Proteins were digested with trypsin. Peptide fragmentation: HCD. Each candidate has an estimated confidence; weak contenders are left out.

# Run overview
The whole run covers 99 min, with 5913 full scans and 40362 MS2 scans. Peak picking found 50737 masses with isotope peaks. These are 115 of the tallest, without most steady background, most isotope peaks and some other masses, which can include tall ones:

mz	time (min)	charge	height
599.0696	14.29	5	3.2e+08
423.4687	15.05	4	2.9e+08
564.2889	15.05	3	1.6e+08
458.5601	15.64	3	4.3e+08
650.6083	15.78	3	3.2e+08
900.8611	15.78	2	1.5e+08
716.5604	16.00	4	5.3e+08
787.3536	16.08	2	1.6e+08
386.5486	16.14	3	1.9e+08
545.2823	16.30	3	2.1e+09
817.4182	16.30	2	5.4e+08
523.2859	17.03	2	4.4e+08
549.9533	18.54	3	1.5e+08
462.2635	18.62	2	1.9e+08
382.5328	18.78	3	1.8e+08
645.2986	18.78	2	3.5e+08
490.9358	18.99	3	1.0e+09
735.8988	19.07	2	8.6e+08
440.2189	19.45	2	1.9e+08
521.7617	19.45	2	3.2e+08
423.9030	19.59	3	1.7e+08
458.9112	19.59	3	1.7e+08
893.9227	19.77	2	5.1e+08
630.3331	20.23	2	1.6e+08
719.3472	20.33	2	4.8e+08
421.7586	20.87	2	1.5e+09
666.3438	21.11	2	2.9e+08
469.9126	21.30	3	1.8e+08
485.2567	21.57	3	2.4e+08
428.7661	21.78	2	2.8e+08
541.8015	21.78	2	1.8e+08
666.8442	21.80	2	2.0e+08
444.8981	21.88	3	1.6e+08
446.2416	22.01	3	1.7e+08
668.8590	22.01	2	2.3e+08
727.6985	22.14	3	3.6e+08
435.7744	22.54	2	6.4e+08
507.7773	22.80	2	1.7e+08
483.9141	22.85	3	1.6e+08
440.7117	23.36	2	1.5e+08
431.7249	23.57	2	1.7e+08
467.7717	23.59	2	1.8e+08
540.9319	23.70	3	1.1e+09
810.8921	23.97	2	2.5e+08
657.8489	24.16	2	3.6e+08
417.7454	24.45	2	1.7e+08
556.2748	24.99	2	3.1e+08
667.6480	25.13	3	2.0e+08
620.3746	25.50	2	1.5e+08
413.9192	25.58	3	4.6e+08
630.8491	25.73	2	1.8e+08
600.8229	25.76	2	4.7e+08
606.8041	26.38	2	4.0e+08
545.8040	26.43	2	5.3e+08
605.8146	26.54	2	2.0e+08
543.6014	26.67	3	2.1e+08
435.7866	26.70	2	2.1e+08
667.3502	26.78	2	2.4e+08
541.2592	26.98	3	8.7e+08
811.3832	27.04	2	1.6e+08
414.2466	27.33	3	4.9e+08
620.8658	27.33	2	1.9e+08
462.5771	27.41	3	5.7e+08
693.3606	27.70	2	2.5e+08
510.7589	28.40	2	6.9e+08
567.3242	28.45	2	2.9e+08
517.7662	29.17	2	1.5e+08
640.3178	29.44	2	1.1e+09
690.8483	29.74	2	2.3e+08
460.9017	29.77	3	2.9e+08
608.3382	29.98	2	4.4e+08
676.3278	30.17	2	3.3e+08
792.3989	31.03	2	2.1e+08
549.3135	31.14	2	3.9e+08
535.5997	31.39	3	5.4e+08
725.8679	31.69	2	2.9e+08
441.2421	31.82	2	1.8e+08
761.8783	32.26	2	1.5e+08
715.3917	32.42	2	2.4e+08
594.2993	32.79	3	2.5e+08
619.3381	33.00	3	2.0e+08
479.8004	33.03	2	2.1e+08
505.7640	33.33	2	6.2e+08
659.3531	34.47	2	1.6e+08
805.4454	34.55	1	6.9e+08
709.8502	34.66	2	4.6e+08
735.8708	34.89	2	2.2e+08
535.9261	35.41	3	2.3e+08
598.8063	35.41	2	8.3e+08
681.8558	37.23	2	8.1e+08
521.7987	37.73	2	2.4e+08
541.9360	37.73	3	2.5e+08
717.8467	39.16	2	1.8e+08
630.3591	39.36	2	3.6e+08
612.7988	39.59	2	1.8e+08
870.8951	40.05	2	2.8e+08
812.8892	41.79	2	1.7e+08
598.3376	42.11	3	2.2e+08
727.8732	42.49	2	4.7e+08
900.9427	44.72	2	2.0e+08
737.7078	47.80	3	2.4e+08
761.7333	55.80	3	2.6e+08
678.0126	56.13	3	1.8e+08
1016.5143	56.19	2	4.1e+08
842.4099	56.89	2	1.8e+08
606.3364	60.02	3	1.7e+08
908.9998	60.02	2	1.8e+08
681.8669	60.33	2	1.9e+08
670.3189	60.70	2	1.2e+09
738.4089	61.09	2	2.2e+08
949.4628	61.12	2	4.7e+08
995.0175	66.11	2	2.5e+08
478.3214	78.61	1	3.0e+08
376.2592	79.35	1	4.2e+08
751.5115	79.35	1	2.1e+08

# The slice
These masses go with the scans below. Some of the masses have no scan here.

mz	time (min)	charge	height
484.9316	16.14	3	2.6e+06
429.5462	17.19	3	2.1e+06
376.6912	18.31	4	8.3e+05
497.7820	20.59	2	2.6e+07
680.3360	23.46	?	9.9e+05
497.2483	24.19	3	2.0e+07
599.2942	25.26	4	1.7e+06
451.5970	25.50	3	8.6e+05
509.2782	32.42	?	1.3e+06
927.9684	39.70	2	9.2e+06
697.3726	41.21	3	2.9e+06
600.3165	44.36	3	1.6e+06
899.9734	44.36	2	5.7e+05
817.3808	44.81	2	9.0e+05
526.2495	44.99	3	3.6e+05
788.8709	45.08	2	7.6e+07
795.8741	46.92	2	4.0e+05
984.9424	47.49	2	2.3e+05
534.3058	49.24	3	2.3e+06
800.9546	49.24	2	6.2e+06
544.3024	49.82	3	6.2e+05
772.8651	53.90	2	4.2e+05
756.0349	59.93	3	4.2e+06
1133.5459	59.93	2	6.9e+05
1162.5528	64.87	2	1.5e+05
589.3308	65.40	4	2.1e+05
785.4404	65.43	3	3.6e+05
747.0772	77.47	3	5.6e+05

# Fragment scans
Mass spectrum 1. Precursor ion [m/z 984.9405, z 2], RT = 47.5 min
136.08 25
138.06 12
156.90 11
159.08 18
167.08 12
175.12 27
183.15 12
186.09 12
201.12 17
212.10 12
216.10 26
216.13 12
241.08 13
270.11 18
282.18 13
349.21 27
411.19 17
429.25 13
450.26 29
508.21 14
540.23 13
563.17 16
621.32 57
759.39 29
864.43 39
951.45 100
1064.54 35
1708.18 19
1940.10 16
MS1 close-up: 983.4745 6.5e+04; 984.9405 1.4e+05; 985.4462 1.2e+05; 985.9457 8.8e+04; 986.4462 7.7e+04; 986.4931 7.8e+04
Annotation: none
Leading candidate: unknown

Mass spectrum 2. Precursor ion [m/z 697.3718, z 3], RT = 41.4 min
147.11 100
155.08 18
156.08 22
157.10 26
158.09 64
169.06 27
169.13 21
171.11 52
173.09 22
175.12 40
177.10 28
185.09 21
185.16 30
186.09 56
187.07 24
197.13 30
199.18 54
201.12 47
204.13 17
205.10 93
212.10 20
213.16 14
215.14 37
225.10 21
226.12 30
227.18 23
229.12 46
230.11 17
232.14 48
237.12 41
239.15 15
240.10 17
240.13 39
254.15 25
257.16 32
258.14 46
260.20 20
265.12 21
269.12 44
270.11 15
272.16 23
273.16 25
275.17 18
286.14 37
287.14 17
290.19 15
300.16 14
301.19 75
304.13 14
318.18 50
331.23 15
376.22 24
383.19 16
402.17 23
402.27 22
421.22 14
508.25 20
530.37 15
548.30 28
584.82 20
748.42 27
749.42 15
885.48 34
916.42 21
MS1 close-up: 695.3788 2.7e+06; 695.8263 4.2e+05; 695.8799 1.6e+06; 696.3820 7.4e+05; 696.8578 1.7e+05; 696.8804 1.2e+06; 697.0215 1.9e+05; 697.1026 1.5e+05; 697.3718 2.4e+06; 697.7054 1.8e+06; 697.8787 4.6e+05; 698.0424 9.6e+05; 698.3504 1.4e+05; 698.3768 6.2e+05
Annotation: 147.11: y(1) | 275.17: y(2) | 376.22: y(3) | 548.30: y(5) | 748.42: y(7) | 885.48: y(8) | 205.10: b(2) | 318.18: b(3) | 257.16: y(2)-H2O | 258.14: y(2)-NH3 | 584.82: y(11)-H2O^2 | 177.10: a(2) | 290.19: a(3) | 286.14: internal VEG | 300.16: internal EGL
Leading candidate: FGIVEGLM[Carbamidomethyl]TTVHSITATQK
Est. probability: 20%
Close rivals: FGIVE[Carbamidomethyl]GLMTTVHSITATQK 10%; something else 70%

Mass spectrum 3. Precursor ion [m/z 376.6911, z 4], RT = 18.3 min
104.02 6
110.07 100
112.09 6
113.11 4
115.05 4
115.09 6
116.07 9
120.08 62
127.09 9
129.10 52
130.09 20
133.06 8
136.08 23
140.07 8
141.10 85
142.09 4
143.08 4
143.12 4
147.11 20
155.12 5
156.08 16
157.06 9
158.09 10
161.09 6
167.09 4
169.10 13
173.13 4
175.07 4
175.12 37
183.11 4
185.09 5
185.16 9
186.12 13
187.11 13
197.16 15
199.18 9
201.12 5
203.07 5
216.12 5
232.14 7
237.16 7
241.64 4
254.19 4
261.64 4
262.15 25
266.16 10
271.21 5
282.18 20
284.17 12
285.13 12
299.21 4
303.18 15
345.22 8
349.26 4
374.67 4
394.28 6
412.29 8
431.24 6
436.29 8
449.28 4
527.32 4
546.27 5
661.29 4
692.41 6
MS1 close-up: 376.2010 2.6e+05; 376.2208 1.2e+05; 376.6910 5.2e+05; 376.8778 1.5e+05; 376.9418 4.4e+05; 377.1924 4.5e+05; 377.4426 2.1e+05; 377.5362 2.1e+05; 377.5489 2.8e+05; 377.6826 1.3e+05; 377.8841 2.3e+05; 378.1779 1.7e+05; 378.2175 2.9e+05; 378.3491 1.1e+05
Annotation: 147.11: y(1) | 284.17: y(2) | 431.24: y(3) | 216.12: y(3)^2 | 546.27: y(4) | 661.29: y(5) | 374.67: y(6)^2 | 186.12: b(1) | 299.21: b(2) | 412.29: b(3) | 527.32: b(4) | 129.10: y(1)-H2O | 130.09: y(1)-NH3 | 266.16: y(2)-H2O | 282.18: b(2)-NH3 | 141.10: b(2)-H2O^2 | 394.28: b(3)-H2O | 271.21: a(2) | 175.07: internal SD-CO | 203.07: internal SD | 285.13: internal FH | 110.07: H immonium | 120.08: F immonium
Leading candidate: [Carbamidomethyl]-KLLDQTSDDFHK
Est. probability: 55%
Close rivals: K[Carbamidomethyl]LLDQTSDDFHK 35%

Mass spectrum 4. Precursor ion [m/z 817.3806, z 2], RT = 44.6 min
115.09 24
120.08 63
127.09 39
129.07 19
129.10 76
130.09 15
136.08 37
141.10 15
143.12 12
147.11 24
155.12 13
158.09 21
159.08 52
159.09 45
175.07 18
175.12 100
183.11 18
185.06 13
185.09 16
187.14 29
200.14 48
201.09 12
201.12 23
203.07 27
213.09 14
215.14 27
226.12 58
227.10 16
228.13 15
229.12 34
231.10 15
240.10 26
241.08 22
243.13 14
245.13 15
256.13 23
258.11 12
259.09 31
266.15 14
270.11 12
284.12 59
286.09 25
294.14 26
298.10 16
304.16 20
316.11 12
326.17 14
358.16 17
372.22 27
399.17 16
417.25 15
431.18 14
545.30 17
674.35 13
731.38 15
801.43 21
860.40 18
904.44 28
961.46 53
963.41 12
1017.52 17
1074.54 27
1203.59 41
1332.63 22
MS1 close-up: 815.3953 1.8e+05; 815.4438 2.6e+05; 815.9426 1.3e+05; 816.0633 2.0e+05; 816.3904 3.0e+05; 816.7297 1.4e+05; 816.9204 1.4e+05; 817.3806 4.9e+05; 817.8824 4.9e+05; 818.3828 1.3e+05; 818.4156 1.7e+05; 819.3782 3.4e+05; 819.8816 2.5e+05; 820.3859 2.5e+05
Annotation: 175.12: y(1) | 304.16: y(2) | 417.25: y(3) | 545.30: y(4) | 674.35: y(5) | 860.40: y(6) | 961.46: y(7) | 1074.54: y(8) | 1203.59: y(9) | 1332.63: y(10) | 203.07: b(2) | 431.18: b(4) | 158.09: y(1)-NH3 | 185.06: b(2)-H2O | 284.12: b(3)-H2O | 175.07: a(2) | 358.16: internal VEE
Leading candidate: DSVEEITE[Carbamidomethyl]EQLER
Est. probability: 50%
Close rivals: DSVEEITEE[Carbamidomethyl]QLER 25%; something else 25%

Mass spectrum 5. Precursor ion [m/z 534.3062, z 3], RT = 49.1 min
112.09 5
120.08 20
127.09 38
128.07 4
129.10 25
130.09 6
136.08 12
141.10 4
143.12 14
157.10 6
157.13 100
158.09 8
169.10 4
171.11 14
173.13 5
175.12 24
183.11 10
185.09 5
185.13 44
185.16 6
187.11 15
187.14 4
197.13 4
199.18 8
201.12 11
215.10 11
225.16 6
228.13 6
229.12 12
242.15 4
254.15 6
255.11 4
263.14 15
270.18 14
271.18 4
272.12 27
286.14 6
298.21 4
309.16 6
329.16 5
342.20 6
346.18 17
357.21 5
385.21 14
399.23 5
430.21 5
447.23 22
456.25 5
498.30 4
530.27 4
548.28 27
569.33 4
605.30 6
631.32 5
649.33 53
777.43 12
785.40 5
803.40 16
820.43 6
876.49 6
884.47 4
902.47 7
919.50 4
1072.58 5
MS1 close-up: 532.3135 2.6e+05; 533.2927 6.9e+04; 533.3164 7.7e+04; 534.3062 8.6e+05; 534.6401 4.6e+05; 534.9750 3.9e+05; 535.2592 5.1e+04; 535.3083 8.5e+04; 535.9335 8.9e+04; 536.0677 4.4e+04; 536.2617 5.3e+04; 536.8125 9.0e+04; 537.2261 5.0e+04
Annotation: 175.12: y(1) | 346.18: y(3) | 447.23: y(4) | 548.28: y(5) | 649.33: y(6) | 820.43: y(7) | 919.50: y(8) | 185.13: b(2) | 298.21: b(3) | 569.33: b(6) | 158.09: y(1)-NH3 | 329.16: y(3)-NH3 | 430.21: y(4)-NH3 | 530.27: y(5)-H2O | 631.32: y(6)-H2O | 803.40: y(7)-NH3 | 902.47: y(8)-NH3 | 1072.58: y(10)-NH3 | 157.13: a(2) | 129.10: internal VG-CO | 143.12: internal GL-CO | 157.10: internal VG | 171.11: internal GL | 187.11: internal DV-CO | 201.12: internal LD-CO | 215.10: internal DV | 229.12: internal LD | 270.18: internal VGL | 272.12: internal DVG | 342.20: internal LLD | 385.21: internal LDVG | 112.09: R-NH3 immonium
Leading candidate: ALLDVGLVK[Carbamyl]TTTGNR
Est. probability: 90%
Close rivals: none in contention

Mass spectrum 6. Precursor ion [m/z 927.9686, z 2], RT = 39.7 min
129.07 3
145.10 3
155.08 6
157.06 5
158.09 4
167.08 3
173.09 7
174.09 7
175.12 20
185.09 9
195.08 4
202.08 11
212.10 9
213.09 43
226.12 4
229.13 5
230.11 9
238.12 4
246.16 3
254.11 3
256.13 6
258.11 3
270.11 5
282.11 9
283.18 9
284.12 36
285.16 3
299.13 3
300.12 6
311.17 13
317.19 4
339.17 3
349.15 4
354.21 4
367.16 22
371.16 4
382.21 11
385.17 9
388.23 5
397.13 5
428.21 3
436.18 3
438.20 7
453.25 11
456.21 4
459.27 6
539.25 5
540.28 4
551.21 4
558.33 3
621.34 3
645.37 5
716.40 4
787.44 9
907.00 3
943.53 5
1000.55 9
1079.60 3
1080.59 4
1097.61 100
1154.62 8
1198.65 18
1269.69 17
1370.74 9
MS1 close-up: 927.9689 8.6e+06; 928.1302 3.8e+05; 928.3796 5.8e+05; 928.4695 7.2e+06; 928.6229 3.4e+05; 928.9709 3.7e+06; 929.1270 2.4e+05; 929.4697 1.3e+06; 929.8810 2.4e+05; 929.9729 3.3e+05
Annotation: 175.12: y(1) | 246.16: y(2) | 317.19: y(3) | 388.23: y(4) | 459.27: y(5) | 558.33: y(6) | 645.37: y(7) | 716.40: y(8) | 787.44: y(9) | 943.53: y(11) | 1000.55: y(12) | 1097.61: y(13) | 1198.65: y(14) | 1269.69: y(15) | 1370.74: y(16) | 202.08: b(2) | 299.13: b(3) | 158.09: y(1)-NH3 | 229.13: y(2)-NH3 | 1079.60: y(13)-H2O | 1080.59: y(13)-NH3 | 282.11: b(3)-NH3 | 397.13: b(4)-NH3 | 174.09: a(2) | 145.10: internal AT-CO | 155.08: internal PG | 167.08: internal SP-H2O | 173.09: internal AT | 185.09: internal SP | 212.10: internal PGG | 213.09: internal PD | 230.11: internal AAS | 238.12: internal TPG-H2O | 256.13: internal TPG | 284.12: internal PDA | 285.16: internal GGVA | 300.12: internal SPD | 311.17: internal PGGV | 371.16: internal SPDA | 382.21: internal PGGVA | 385.17: internal PDAT | 453.25: internal PGGVAA | 456.21: internal PDATA
Leading candidate: NSPDATATPGGVAASVAAAAR
Est. probability: 99%
Close rivals: none in contention

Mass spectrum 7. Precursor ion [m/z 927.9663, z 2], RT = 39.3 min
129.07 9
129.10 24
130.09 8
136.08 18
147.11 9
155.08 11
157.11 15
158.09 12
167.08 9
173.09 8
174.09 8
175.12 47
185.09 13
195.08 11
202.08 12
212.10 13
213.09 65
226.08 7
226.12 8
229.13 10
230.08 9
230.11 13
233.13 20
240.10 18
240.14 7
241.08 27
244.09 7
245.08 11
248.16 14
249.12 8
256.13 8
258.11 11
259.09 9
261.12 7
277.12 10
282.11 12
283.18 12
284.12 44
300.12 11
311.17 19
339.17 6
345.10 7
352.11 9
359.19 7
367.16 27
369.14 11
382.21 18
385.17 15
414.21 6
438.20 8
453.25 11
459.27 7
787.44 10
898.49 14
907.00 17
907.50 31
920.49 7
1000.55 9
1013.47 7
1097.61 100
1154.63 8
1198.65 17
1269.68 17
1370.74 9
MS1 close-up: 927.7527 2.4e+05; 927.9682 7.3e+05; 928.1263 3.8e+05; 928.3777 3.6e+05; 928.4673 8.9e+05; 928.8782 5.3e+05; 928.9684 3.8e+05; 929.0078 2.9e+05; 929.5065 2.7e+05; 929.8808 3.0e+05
The same precursor as scan 6 and at about the same time. Recurring here: scan 6's y(1), y(5), y(9), y(12), y(13), y(14), y(15) and y(16).
Annotation: 175.12: y(1) | 459.27: y(5) | 787.44: y(9) | 1000.55: y(12) | 1097.61: y(13) | 1198.65: y(14) | 1269.68: y(15) | 1370.74: y(16) | 202.08: b(2) | 157.11: y(1)-H2O | 158.09: y(1)-NH3 | 229.13: y(2)-NH3 | 282.11: b(3)-NH3 | 174.09: a(2) | 212.10: internal PGG | 230.11: internal AAS | 256.13: internal TPG | 284.12: internal PDA | 300.12: internal SPD | 311.17: internal PGGV | 382.21: internal PGGVA | 385.17: internal PDAT | 453.25: internal PGGVAA
Leading candidate: NSPDATATPGGVAASVAAAAR
Est. probability: 90%
Close rivals: none in contention

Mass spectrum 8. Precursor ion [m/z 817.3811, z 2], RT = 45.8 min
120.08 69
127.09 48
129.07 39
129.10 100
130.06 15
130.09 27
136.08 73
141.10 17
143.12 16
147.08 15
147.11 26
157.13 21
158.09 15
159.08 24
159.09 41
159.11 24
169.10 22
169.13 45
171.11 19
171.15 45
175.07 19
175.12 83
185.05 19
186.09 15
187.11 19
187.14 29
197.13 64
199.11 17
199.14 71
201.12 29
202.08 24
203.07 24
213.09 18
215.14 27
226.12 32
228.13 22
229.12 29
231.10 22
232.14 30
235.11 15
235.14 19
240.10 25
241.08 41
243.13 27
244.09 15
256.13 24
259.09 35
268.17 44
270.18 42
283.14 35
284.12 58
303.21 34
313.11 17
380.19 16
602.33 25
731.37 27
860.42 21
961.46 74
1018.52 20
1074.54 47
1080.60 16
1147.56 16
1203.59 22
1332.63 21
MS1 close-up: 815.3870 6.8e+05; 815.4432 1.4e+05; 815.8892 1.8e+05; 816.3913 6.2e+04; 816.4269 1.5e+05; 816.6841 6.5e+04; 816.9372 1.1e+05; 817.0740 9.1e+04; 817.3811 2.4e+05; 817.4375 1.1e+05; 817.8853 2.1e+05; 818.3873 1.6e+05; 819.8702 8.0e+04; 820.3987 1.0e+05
Annotation: 175.12: y(1) | 602.33: y(4) | 731.37: y(5) | 860.42: y(6) | 961.46: y(7) | 1074.54: y(8) | 1203.59: y(9) | 1332.63: y(10) | 203.07: b(2) | 158.09: y(1)-NH3 | 185.05: b(2)-H2O | 284.12: b(3)-H2O | 175.07: a(2)
Leading candidate: DSVEEITEEQLE[Carbamidomethyl]R
Est. probability: 70%
Close rivals: something else 30%

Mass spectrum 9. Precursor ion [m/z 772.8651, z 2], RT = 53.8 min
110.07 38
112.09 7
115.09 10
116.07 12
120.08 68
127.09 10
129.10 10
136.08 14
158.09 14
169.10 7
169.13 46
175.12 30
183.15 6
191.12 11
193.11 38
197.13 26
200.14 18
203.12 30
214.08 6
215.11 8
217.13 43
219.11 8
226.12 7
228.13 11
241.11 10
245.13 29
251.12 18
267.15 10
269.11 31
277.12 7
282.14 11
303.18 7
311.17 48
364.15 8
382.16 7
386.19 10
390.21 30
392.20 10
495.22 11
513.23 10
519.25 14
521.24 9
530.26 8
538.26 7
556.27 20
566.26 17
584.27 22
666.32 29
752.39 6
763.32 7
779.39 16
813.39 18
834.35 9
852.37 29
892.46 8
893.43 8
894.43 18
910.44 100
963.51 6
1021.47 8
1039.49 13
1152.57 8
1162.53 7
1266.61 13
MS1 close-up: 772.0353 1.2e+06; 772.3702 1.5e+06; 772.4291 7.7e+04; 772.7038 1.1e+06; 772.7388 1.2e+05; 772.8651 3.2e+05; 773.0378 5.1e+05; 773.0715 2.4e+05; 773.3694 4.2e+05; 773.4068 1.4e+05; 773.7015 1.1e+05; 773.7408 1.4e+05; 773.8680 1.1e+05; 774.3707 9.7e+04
Annotation: 175.12: y(1) | 779.39: y(7) | 963.51: y(9) | 1266.61: y(12) | 158.09: y(1)-NH3 | 386.19: y(3)-NH3 | 251.12: a(2) | 112.09: R-NH3 immonium | 120.08: F immonium
Leading candidate: FMTSDALGFTAPMR
Est. probability: 90%
Close rivals: none in contention

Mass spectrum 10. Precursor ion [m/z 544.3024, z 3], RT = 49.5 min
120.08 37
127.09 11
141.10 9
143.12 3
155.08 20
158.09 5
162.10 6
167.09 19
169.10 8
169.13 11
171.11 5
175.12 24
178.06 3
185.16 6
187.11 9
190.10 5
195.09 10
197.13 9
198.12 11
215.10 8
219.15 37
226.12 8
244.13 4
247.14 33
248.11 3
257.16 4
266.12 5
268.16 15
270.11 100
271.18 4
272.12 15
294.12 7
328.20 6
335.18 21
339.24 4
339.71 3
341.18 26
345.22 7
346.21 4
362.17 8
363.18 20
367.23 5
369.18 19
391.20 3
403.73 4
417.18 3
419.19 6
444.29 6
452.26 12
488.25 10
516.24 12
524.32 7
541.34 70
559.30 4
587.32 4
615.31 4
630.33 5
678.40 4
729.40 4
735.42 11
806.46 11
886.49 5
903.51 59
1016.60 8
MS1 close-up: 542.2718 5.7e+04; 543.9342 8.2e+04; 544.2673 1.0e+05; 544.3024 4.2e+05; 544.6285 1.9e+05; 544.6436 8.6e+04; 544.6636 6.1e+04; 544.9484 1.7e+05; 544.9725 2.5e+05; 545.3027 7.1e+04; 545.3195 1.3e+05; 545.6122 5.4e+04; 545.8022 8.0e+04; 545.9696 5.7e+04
Annotation: 175.12: y(1) | 345.22: y(3) | 444.29: y(4) | 541.34: y(5) | 271.18: y(5)^2 | 678.40: y(6) | 339.71: y(6)^2 | 735.42: y(7) | 806.46: y(8) | 403.73: y(8)^2 | 903.51: y(9) | 452.26: y(9)^2 | 1016.60: y(10) | 155.08: b(2) | 270.11: b(3) | 369.18: b(4) | 516.24: b(5) | 615.31: b(6) | 158.09: y(1)-NH3 | 257.16: y(2)-NH3 | 328.20: y(3)-NH3 | 524.32: y(5)-NH3 | 886.49: y(9)-NH3 | 127.09: a(2) | 341.18: a(4) | 488.25: a(5) | 587.32: a(6) | 141.10: internal PA-CO | 143.12: internal VA-CO | 167.09: internal GH-CO | 169.10: internal PA | 169.13: internal PV-CO | 171.11: internal VA | 187.11: internal DV-CO | 195.09: internal GH | 197.13: internal PV | 215.10: internal DV | 219.15: internal VF-CO | 226.12: internal PAG | 247.14: internal VF | 266.12: internal AGH | 268.16: internal PVA | 272.12: internal GDV | 346.21: internal VFV | 362.17: internal DVF | 363.18: internal PAGH | 367.23: internal PVAV | 419.19: internal GDVF | 559.30: internal PAGHPV | 120.08: F immonium
Leading candidate: PGDVFVIPAGHPVAVR
Est. probability: 90%
Close rivals: none in contention

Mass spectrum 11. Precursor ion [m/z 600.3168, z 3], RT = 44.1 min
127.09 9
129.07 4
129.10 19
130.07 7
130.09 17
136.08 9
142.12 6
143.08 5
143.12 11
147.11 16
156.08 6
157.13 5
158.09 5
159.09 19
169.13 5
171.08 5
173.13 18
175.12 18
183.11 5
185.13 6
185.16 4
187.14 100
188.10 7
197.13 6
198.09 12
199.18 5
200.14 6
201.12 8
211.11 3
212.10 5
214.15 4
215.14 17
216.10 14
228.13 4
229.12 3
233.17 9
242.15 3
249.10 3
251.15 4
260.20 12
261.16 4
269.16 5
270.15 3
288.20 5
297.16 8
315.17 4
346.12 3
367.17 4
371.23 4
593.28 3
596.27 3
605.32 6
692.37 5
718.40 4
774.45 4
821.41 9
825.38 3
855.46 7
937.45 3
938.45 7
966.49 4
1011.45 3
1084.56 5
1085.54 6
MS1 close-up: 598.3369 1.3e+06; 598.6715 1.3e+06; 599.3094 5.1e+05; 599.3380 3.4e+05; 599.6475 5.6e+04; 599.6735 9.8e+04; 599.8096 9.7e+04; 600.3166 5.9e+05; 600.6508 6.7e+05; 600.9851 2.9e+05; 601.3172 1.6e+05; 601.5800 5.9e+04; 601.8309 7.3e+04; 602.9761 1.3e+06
Annotation: 147.11: y(1) | 260.20: y(2) | 605.32: y(5) | 718.40: y(6) | 855.46: y(7) | 1084.56: y(9) | 215.14: b(2) | 129.10: y(1)-H2O | 130.09: y(1)-NH3 | 371.23: y(3)-H2O | 966.49: y(8)-NH3 | 197.13: b(2)-H2O | 187.14: a(2) | 297.16: internal NTV-H2O | 315.17: internal NTV | 346.12: internal SEE | 367.17: internal TQH | 159.09: W immonium
Leading candidate: TLNTVWTQHLSEEIK
Est. probability: 99%
Close rivals: none in contention

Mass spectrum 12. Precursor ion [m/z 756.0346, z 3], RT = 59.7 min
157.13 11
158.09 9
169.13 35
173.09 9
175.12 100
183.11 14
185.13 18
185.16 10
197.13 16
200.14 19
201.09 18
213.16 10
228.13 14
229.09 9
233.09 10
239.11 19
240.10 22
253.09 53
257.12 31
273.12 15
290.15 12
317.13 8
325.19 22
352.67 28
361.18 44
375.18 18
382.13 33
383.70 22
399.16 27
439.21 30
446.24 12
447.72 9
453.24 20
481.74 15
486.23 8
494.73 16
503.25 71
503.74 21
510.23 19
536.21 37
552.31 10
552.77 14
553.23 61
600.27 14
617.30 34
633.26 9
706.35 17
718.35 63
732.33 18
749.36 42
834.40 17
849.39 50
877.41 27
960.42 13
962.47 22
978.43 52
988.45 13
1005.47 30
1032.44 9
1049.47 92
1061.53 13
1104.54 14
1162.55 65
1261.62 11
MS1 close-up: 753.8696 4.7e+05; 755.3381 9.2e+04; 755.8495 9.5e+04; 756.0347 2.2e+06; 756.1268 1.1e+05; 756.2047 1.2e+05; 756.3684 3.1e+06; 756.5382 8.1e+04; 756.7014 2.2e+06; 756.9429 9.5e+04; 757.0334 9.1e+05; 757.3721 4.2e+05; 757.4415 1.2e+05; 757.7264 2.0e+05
Annotation: 175.12: y(1) | 290.15: y(2) | 446.24: y(4) | 617.30: y(6) | 718.35: y(7) | 849.39: y(8) | 978.43: y(9) | 1049.47: y(10) | 1162.55: y(11) | 1261.62: y(12) | 253.09: b(2) | 382.13: b(3) | 553.23: b(4) | 749.36: b(6) | 375.18: b(6)^2 | 877.41: b(7) | 439.21: b(7)^2 | 1005.47: b(8) | 1104.54: b(9) | 552.77: b(9)^2 | 158.09: y(1)-NH3 | 273.12: y(2)-NH3 | 486.23: y(5)-NH3 | 600.27: y(6)-NH3 | 960.42: y(9)-H2O | 1032.44: y(10)-NH3 | 536.21: b(4)-NH3 | 633.26: b(5)-NH3 | 317.13: b(5)-NH3^2 | 732.33: b(6)-NH3 | 988.45: b(8)-NH3 | 494.73: b(8)-NH3^2 | 157.13: internal IA-CO | 169.13: internal PV-CO | 173.09: internal AE-CO | 185.13: internal IA | 185.16: internal VI-CO | 197.13: internal PV | 200.14: internal VQ-CO | 201.09: internal AE | 213.16: internal VI | 228.13: internal VQ | 229.09: internal NGG | 233.09: internal MT | 257.12: internal QQ | 325.19: internal PVQ | 453.24: internal PVQQ | 552.31: internal PVQQV
Leading candidate: DHEK[Carbamyl]PVQQVIAEMTNGGVDR
Est. probability: 90%
Close rivals: none in contention

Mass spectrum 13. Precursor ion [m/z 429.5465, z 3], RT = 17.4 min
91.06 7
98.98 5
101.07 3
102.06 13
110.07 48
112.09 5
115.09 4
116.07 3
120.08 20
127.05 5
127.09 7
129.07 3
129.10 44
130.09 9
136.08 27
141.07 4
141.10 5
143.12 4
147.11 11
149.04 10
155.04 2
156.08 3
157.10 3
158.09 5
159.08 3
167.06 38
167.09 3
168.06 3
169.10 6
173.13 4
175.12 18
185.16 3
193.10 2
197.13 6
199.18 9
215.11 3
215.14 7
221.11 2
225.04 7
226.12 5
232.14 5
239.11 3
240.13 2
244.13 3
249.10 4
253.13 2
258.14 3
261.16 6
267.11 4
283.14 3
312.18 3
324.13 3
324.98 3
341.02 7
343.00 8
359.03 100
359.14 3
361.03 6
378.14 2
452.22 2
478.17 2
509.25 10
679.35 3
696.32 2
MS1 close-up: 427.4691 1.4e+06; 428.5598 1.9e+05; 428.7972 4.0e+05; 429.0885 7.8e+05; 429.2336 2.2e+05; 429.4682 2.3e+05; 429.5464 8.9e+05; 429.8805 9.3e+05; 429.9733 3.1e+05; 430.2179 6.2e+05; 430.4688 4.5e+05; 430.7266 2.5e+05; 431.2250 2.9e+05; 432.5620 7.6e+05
Annotation: 175.12: y(1) | 232.14: y(2) | 452.22: y(4) | 509.25: y(5) | 679.35: y(7) | 158.09: y(1)-NH3 | 215.11: y(2)-NH3 | 155.04: b(2)-NH3 | 478.17: b(5)-NH3 | 324.13: internal GEH | 102.06: E immonium | 110.07: H immonium | 112.09: R-NH3 immonium | 136.08: Y immonium
Leading candidate: GNGEHLAVGGYGR
Est. probability: 60%
Close rivals: something else 40%

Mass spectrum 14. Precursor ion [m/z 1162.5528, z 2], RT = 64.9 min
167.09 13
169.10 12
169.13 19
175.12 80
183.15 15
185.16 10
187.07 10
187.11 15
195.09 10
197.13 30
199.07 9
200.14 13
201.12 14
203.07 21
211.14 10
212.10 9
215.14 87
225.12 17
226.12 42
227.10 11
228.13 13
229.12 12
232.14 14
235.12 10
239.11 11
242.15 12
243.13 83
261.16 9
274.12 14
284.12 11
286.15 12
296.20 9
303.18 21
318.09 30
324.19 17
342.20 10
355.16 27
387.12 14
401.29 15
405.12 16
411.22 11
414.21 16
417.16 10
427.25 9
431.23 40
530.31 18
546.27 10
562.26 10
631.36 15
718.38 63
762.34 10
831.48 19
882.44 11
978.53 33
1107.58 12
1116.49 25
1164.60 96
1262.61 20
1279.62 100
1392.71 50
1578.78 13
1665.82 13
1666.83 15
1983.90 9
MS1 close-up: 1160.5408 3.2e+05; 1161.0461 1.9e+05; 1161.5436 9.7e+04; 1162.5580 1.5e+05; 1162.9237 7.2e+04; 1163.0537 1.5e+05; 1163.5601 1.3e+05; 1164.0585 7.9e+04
Annotation: 175.12: y(1) | 303.18: y(2) | 431.23: y(3) | 530.31: y(4) | 631.36: y(5) | 718.38: y(6) | 978.53: y(8) | 1107.58: y(9) | 1164.60: y(10) | 1279.62: y(11) | 1392.71: y(12) | 1578.78: y(13) | 1665.82: y(14) | 243.13: b(2) | 342.20: b(3) | 286.15: y(2)-NH3 | 414.21: y(3)-NH3 | 1262.61: y(11)-NH3 | 225.12: b(2)-H2O | 324.19: b(3)-H2O | 411.22: b(4)-H2O | 215.14: a(2) | 169.10: internal VS-H2O | 187.07: internal GE | 187.11: internal VS | 200.14: internal VQ-CO | 201.12: internal IS | 203.07: internal SD | 228.13: internal VQ | 229.12: internal LN[Deamidated] | 261.16: internal FI | 274.12: internal SW | 318.09: internal SDD | 405.12: internal SDDS | 417.16: internal VSDD | 1666.83: y(14)+i
Leading candidate: ELVSDDSWLN[Deamidated]GEFISTVQQR
Est. probability: 99%
Close rivals: none in contention

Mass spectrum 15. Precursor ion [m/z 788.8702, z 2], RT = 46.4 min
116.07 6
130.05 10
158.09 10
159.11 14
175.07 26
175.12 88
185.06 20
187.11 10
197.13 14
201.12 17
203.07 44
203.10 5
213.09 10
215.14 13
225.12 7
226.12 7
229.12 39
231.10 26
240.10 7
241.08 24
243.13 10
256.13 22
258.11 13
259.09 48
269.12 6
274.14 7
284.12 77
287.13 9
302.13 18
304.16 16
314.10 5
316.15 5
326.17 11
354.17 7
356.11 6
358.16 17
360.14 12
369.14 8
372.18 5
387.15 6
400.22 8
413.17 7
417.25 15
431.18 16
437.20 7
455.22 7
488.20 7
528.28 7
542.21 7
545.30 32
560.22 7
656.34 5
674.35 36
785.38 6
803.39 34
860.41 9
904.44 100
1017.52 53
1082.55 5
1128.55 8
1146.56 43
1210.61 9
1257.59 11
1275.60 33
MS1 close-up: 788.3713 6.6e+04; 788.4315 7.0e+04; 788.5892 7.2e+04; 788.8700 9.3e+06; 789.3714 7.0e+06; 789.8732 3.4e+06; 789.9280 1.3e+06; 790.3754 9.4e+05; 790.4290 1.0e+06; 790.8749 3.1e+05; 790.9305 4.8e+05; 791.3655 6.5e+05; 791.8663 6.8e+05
Annotation: 175.12: y(1) | 304.16: y(2) | 417.25: y(3) | 545.30: y(4) | 674.35: y(5) | 803.39: y(6) | 904.44: y(7) | 1017.52: y(8) | 1146.56: y(9) | 1275.60: y(10) | 203.07: b(2) | 302.13: b(3) | 431.18: b(4) | 560.22: b(5) | 158.09: y(1)-NH3 | 287.13: y(2)-NH3 | 400.22: y(3)-NH3 | 528.28: y(4)-NH3 | 656.34: y(5)-H2O | 785.38: y(6)-H2O | 1128.55: y(9)-H2O | 1257.59: y(10)-H2O | 185.06: b(2)-H2O | 284.12: b(3)-H2O | 413.17: b(4)-H2O | 542.21: b(5)-H2O | 175.07: a(2) | 274.14: a(3) | 159.11: internal SV-CO | 187.11: internal SV | 197.13: internal IT-H2O | 201.12: internal VE-CO | 203.10: internal TE-CO | 213.09: internal TE-H2O | 215.14: internal IT | 225.12: internal EI-H2O | 229.12: internal VE | 231.10: internal TE | 240.10: internal EQ-H2O | 241.08: internal EE-H2O | 243.13: internal EI | 258.11: internal EQ | 259.09: internal EE | 316.15: internal SVE | 354.17: internal EEI-H2O | 358.16: internal VEE | 360.14: internal TEE | 369.14: internal EEQ-H2O | 372.18: internal EEI | 387.15: internal EEQ | 488.20: internal TEEQ
Leading candidate: DSVEEITEEQLER
Est. probability: 99%
Close rivals: none in contention

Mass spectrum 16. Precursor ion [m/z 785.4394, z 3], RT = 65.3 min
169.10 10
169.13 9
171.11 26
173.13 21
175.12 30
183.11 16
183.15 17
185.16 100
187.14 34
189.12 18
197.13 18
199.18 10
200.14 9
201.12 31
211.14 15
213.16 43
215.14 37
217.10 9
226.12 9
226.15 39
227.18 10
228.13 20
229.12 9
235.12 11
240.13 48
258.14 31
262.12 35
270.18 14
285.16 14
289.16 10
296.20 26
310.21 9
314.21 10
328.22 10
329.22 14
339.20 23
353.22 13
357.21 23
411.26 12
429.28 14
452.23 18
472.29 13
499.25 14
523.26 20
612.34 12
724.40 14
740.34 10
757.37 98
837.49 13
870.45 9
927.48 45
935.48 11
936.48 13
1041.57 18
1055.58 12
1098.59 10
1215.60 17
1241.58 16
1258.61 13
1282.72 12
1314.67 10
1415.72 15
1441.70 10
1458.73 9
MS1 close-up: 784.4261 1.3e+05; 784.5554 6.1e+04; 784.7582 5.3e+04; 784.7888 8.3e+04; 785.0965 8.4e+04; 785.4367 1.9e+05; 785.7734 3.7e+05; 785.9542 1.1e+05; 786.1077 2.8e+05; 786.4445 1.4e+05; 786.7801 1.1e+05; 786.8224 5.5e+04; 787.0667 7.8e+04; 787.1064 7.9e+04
Annotation: none
Leading candidate: none found

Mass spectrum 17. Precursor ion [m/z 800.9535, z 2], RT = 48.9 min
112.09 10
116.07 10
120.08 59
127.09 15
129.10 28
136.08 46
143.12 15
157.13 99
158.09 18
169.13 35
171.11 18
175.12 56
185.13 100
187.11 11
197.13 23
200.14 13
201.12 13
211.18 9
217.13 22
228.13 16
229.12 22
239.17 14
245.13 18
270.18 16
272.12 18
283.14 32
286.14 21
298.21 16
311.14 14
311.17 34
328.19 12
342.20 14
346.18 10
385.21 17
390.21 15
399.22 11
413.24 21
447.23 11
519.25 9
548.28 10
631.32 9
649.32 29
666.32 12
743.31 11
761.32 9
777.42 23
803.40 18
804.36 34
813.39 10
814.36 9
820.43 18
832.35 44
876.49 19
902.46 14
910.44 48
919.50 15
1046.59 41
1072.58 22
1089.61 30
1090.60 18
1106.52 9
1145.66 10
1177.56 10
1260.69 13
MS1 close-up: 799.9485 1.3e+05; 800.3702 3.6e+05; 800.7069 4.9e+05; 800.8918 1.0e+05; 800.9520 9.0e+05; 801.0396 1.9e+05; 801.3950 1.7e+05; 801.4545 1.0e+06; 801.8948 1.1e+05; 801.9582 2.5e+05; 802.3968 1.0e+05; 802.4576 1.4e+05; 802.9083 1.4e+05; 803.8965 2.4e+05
Same neutral mass as scan 5, in a different charge state and at about the same time. The peaks in common include scan 5's b(3), y(1), y(3), y(4), y(5), y(6), y(7) and y(8).
Annotation: 175.12: y(1) | 346.18: y(3) | 447.23: y(4) | 548.28: y(5) | 649.32: y(6) | 820.43: y(7) | 919.50: y(8) | 1089.61: y(10) | 185.13: b(2) | 298.21: b(3) | 413.24: b(4) | 158.09: y(1)-NH3 | 631.32: y(6)-H2O | 803.40: y(7)-NH3 | 902.46: y(8)-NH3 | 1072.58: y(10)-NH3 | 157.13: a(2) | 270.18: internal VGL | 272.12: internal DVG | 328.19: internal LDV | 342.20: internal LLD | 385.21: internal LDVG | 112.09: R-NH3 immonium
Leading candidate: ALLDVGLVK[Carbamyl]TTTGNR
Est. probability: 85%
Close rivals: something else 15%

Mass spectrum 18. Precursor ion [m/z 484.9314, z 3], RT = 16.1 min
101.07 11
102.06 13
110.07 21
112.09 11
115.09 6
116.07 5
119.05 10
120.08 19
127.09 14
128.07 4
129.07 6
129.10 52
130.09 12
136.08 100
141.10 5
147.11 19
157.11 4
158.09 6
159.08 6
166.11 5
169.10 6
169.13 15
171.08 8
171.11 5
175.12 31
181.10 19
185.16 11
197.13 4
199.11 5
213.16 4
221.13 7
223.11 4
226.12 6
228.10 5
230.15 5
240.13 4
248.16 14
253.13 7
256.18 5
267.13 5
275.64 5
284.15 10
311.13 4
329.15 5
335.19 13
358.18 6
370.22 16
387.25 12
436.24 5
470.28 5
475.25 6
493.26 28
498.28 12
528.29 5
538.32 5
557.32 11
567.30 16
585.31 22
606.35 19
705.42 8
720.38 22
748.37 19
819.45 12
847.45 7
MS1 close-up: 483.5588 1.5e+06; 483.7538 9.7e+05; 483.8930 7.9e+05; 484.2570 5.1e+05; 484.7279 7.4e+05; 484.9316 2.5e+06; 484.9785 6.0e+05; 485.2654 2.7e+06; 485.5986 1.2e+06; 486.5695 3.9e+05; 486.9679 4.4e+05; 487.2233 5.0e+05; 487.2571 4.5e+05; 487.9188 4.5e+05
Annotation: 147.11: y(1) | 248.16: y(2) | 335.19: y(3) | 436.24: y(4) | 493.26: y(5) | 606.35: y(6) | 705.42: y(7) | 256.18: b(2) | 370.22: b(3) | 498.28: b(4) | 585.31: b(5) | 748.37: b(6) | 847.45: b(7) | 129.10: y(1)-H2O | 130.09: y(1)-NH3 | 230.15: y(2)-H2O | 116.07: y(2)-NH3^2 | 475.25: y(5)-H2O | 120.08: b(2)-NH3^2 | 567.30: b(5)-H2O | 470.28: a(4) | 557.32: a(5) | 720.38: a(6) | 819.45: a(7) | 159.08: internal GT | 171.11: internal IG | 185.16: internal VI-CO | 213.16: internal VI | 101.07: Q immonium | 112.09: R-NH3 immonium | 136.08: Y immonium
Leading candidate: RVNQSYVIGTSTK
Est. probability: 99%
Close rivals: none in contention

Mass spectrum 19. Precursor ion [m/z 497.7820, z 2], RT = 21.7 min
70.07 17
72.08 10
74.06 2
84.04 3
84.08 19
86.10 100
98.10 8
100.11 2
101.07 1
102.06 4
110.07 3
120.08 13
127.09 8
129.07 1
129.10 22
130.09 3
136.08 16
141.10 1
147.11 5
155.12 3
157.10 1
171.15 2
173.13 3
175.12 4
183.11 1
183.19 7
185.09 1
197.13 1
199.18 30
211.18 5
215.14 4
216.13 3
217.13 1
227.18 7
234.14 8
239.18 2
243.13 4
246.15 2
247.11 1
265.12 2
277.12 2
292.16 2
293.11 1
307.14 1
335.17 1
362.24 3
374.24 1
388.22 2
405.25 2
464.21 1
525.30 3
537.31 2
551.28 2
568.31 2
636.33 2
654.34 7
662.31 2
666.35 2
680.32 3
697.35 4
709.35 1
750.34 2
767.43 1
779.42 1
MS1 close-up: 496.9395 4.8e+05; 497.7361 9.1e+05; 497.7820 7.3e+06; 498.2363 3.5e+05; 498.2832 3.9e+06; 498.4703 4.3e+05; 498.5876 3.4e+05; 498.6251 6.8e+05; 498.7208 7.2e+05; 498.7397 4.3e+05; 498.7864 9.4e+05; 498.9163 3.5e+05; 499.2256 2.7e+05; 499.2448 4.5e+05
Annotation: none
Leading candidate: none found

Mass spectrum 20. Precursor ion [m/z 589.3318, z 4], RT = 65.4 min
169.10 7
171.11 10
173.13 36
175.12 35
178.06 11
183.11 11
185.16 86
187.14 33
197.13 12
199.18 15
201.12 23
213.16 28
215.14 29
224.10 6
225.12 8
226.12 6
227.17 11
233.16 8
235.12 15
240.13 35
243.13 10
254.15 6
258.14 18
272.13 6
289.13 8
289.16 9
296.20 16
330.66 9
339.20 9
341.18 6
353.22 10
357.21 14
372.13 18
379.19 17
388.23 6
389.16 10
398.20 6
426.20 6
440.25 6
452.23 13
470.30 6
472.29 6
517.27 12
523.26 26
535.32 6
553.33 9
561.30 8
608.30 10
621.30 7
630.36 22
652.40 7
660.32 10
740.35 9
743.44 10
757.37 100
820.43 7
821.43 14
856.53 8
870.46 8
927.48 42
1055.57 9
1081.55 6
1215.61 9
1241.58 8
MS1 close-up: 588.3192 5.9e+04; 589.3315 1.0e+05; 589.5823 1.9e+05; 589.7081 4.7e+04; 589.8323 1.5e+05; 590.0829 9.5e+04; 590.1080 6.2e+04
Annotation: none
Leading candidate: no reliable match

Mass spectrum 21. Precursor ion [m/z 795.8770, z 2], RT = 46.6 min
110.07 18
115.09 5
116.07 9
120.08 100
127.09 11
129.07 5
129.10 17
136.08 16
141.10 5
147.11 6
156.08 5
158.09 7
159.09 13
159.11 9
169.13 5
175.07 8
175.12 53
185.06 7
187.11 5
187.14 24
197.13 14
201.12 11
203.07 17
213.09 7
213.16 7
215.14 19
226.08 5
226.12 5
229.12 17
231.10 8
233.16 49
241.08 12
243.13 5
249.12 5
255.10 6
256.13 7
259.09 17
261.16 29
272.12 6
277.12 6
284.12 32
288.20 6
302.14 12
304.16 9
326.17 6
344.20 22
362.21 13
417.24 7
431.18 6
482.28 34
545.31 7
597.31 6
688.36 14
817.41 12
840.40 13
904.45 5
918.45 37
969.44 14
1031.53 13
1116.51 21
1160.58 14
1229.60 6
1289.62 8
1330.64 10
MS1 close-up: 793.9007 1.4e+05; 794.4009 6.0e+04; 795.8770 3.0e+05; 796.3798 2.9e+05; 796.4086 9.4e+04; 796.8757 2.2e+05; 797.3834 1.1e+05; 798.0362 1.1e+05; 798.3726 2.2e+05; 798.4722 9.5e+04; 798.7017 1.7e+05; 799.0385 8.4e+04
Against scan 15, this peptide measures about 14.01 Da heavier. The peaks in common include scan 15's b(2), b(3), b(4), y(1), y(2), y(3) and y(4). Shifted by that mass: that scan's y(5) to 688.36, y(6) to 817.41, y(7) to 918.45, y(8) to 1031.53, y(9) to 1160.58.
Annotation: 175.12: y(1) | 304.16: y(2) | 417.24: y(3) | 545.31: y(4) | 688.36: y(5) | 817.41: y(6) | 918.45: y(7) | 1031.53: y(8) | 1160.58: y(9) | 1289.62: y(10) | 203.07: b(2) | 302.14: b(3) | 431.18: b(4) | 158.09: y(1)-NH3 | 185.06: b(2)-H2O | 284.12: b(3)-H2O | 175.07: a(2)
Leading candidate: DSVEEITEE[Methyl]QLER
Est. probability: 90%
Close rivals: none in contention

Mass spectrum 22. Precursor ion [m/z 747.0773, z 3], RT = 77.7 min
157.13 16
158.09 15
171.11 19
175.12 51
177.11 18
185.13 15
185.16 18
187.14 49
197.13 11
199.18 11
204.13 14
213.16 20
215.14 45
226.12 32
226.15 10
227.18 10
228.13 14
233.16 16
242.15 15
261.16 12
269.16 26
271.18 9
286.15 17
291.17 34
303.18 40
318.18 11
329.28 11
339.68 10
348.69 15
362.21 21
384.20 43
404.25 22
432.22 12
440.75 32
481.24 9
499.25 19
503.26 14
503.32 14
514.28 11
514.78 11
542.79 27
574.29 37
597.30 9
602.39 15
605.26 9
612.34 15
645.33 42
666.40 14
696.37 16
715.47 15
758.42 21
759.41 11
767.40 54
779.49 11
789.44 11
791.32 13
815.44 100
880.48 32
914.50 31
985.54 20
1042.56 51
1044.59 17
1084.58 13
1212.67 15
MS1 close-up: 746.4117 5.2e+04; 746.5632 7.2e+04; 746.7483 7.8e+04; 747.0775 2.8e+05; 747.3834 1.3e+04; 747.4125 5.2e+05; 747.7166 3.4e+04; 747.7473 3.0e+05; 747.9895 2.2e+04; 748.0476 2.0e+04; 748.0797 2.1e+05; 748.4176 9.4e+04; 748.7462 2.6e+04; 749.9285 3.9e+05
Annotation: 204.13: y(2) | 291.17: y(3) | 404.25: y(4) | 503.32: y(5) | 602.39: y(6) | 715.47: y(7) | 215.14: b(2) | 362.21: b(3) | 197.13: b(2)-H2O | 187.14: a(2)
Leading candidate: TLFLPQC[Carbamidomethyl]TDADFILVVLSGK selected as M+2
Est. probability: 90%
Close rivals: none in contention

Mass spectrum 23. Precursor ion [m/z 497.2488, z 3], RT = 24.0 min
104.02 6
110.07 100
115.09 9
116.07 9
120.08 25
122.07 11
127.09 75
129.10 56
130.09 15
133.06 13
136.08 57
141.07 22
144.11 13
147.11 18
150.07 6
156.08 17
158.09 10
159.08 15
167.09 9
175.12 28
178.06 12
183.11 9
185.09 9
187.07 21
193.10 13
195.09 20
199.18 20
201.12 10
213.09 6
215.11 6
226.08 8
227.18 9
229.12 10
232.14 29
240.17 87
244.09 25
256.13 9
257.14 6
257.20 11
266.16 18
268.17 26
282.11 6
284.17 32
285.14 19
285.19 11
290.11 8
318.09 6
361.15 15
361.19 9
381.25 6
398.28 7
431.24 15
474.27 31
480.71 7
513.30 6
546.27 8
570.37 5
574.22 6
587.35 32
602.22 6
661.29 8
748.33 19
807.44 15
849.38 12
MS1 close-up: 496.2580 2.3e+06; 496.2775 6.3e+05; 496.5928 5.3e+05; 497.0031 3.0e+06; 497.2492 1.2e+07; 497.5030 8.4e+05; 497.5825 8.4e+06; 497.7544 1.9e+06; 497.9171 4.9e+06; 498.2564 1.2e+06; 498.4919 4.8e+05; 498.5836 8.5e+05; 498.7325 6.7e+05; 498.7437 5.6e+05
Annotation: 147.11: y(1) | 284.17: y(2) | 431.24: y(3) | 546.27: y(4) | 661.29: y(5) | 748.33: y(6) | 849.38: y(7) | 285.19: b(2) | 398.28: b(3) | 513.30: b(4) | 129.10: y(1)-H2O | 130.09: y(1)-NH3 | 266.16: y(2)-H2O | 480.71: y(8)-NH3^2 | 268.17: b(2)-NH3 | 381.25: b(3)-NH3 | 144.11: a(1) | 257.20: a(2) | 318.09: internal SDD | 110.07: H immonium | 120.08: F immonium
Leading candidate: K[Carbamyl]LLDQTSDDFHK
Est. probability: 80%
Close rivals: [Carbamyl]-KLLDQTSDDFHK 5%

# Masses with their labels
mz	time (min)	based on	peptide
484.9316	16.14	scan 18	RVNQSYVIGTSTK
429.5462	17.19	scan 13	GNGEHLAVGGYGR (uncertain)
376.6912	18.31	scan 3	[Carbamidomethyl]-KLLDQTSDDFHK (site uncertain)
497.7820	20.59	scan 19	unlabelled
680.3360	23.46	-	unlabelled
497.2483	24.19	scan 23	K[Carbamyl]LLDQTSDDFHK (site uncertain)
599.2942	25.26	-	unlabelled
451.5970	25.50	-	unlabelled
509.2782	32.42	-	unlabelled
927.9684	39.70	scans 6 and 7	NSPDATATPGGVAASVAAAAR
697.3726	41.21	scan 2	FGIVEGLM[Carbamidomethyl]TTVHSITATQK (only a guess)
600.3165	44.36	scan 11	TLNTVWTQHLSEEIK
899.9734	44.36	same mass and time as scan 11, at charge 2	TLNTVWTQHLSEEIK
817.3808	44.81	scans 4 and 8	DSVEEITEEQLE[Carbamidomethyl]R (uncertain)
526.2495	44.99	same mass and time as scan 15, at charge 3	DSVEEITEEQLER
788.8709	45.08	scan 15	DSVEEITEEQLER
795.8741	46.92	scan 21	DSVEEITEE[Methyl]QLER
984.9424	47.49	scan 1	unlabelled
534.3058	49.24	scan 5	ALLDVGLVK[Carbamyl]TTTGNR
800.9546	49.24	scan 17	ALLDVGLVK[Carbamyl]TTTGNR
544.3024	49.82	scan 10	PGDVFVIPAGHPVAVR
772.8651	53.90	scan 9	FMTSDALGFTAPMR
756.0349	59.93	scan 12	DHEK[Carbamyl]PVQQVIAEMTNGGVDR
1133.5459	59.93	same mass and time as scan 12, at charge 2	DHEK[Carbamyl]PVQQVIAEMTNGGVDR
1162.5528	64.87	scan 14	ELVSDDSWLN[Deamidated]GEFISTVQQR
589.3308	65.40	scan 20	unlabelled
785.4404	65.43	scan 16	unlabelled
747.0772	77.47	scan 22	TLFLPQC[Carbamidomethyl]TDADFILVVLSGK selected as M+2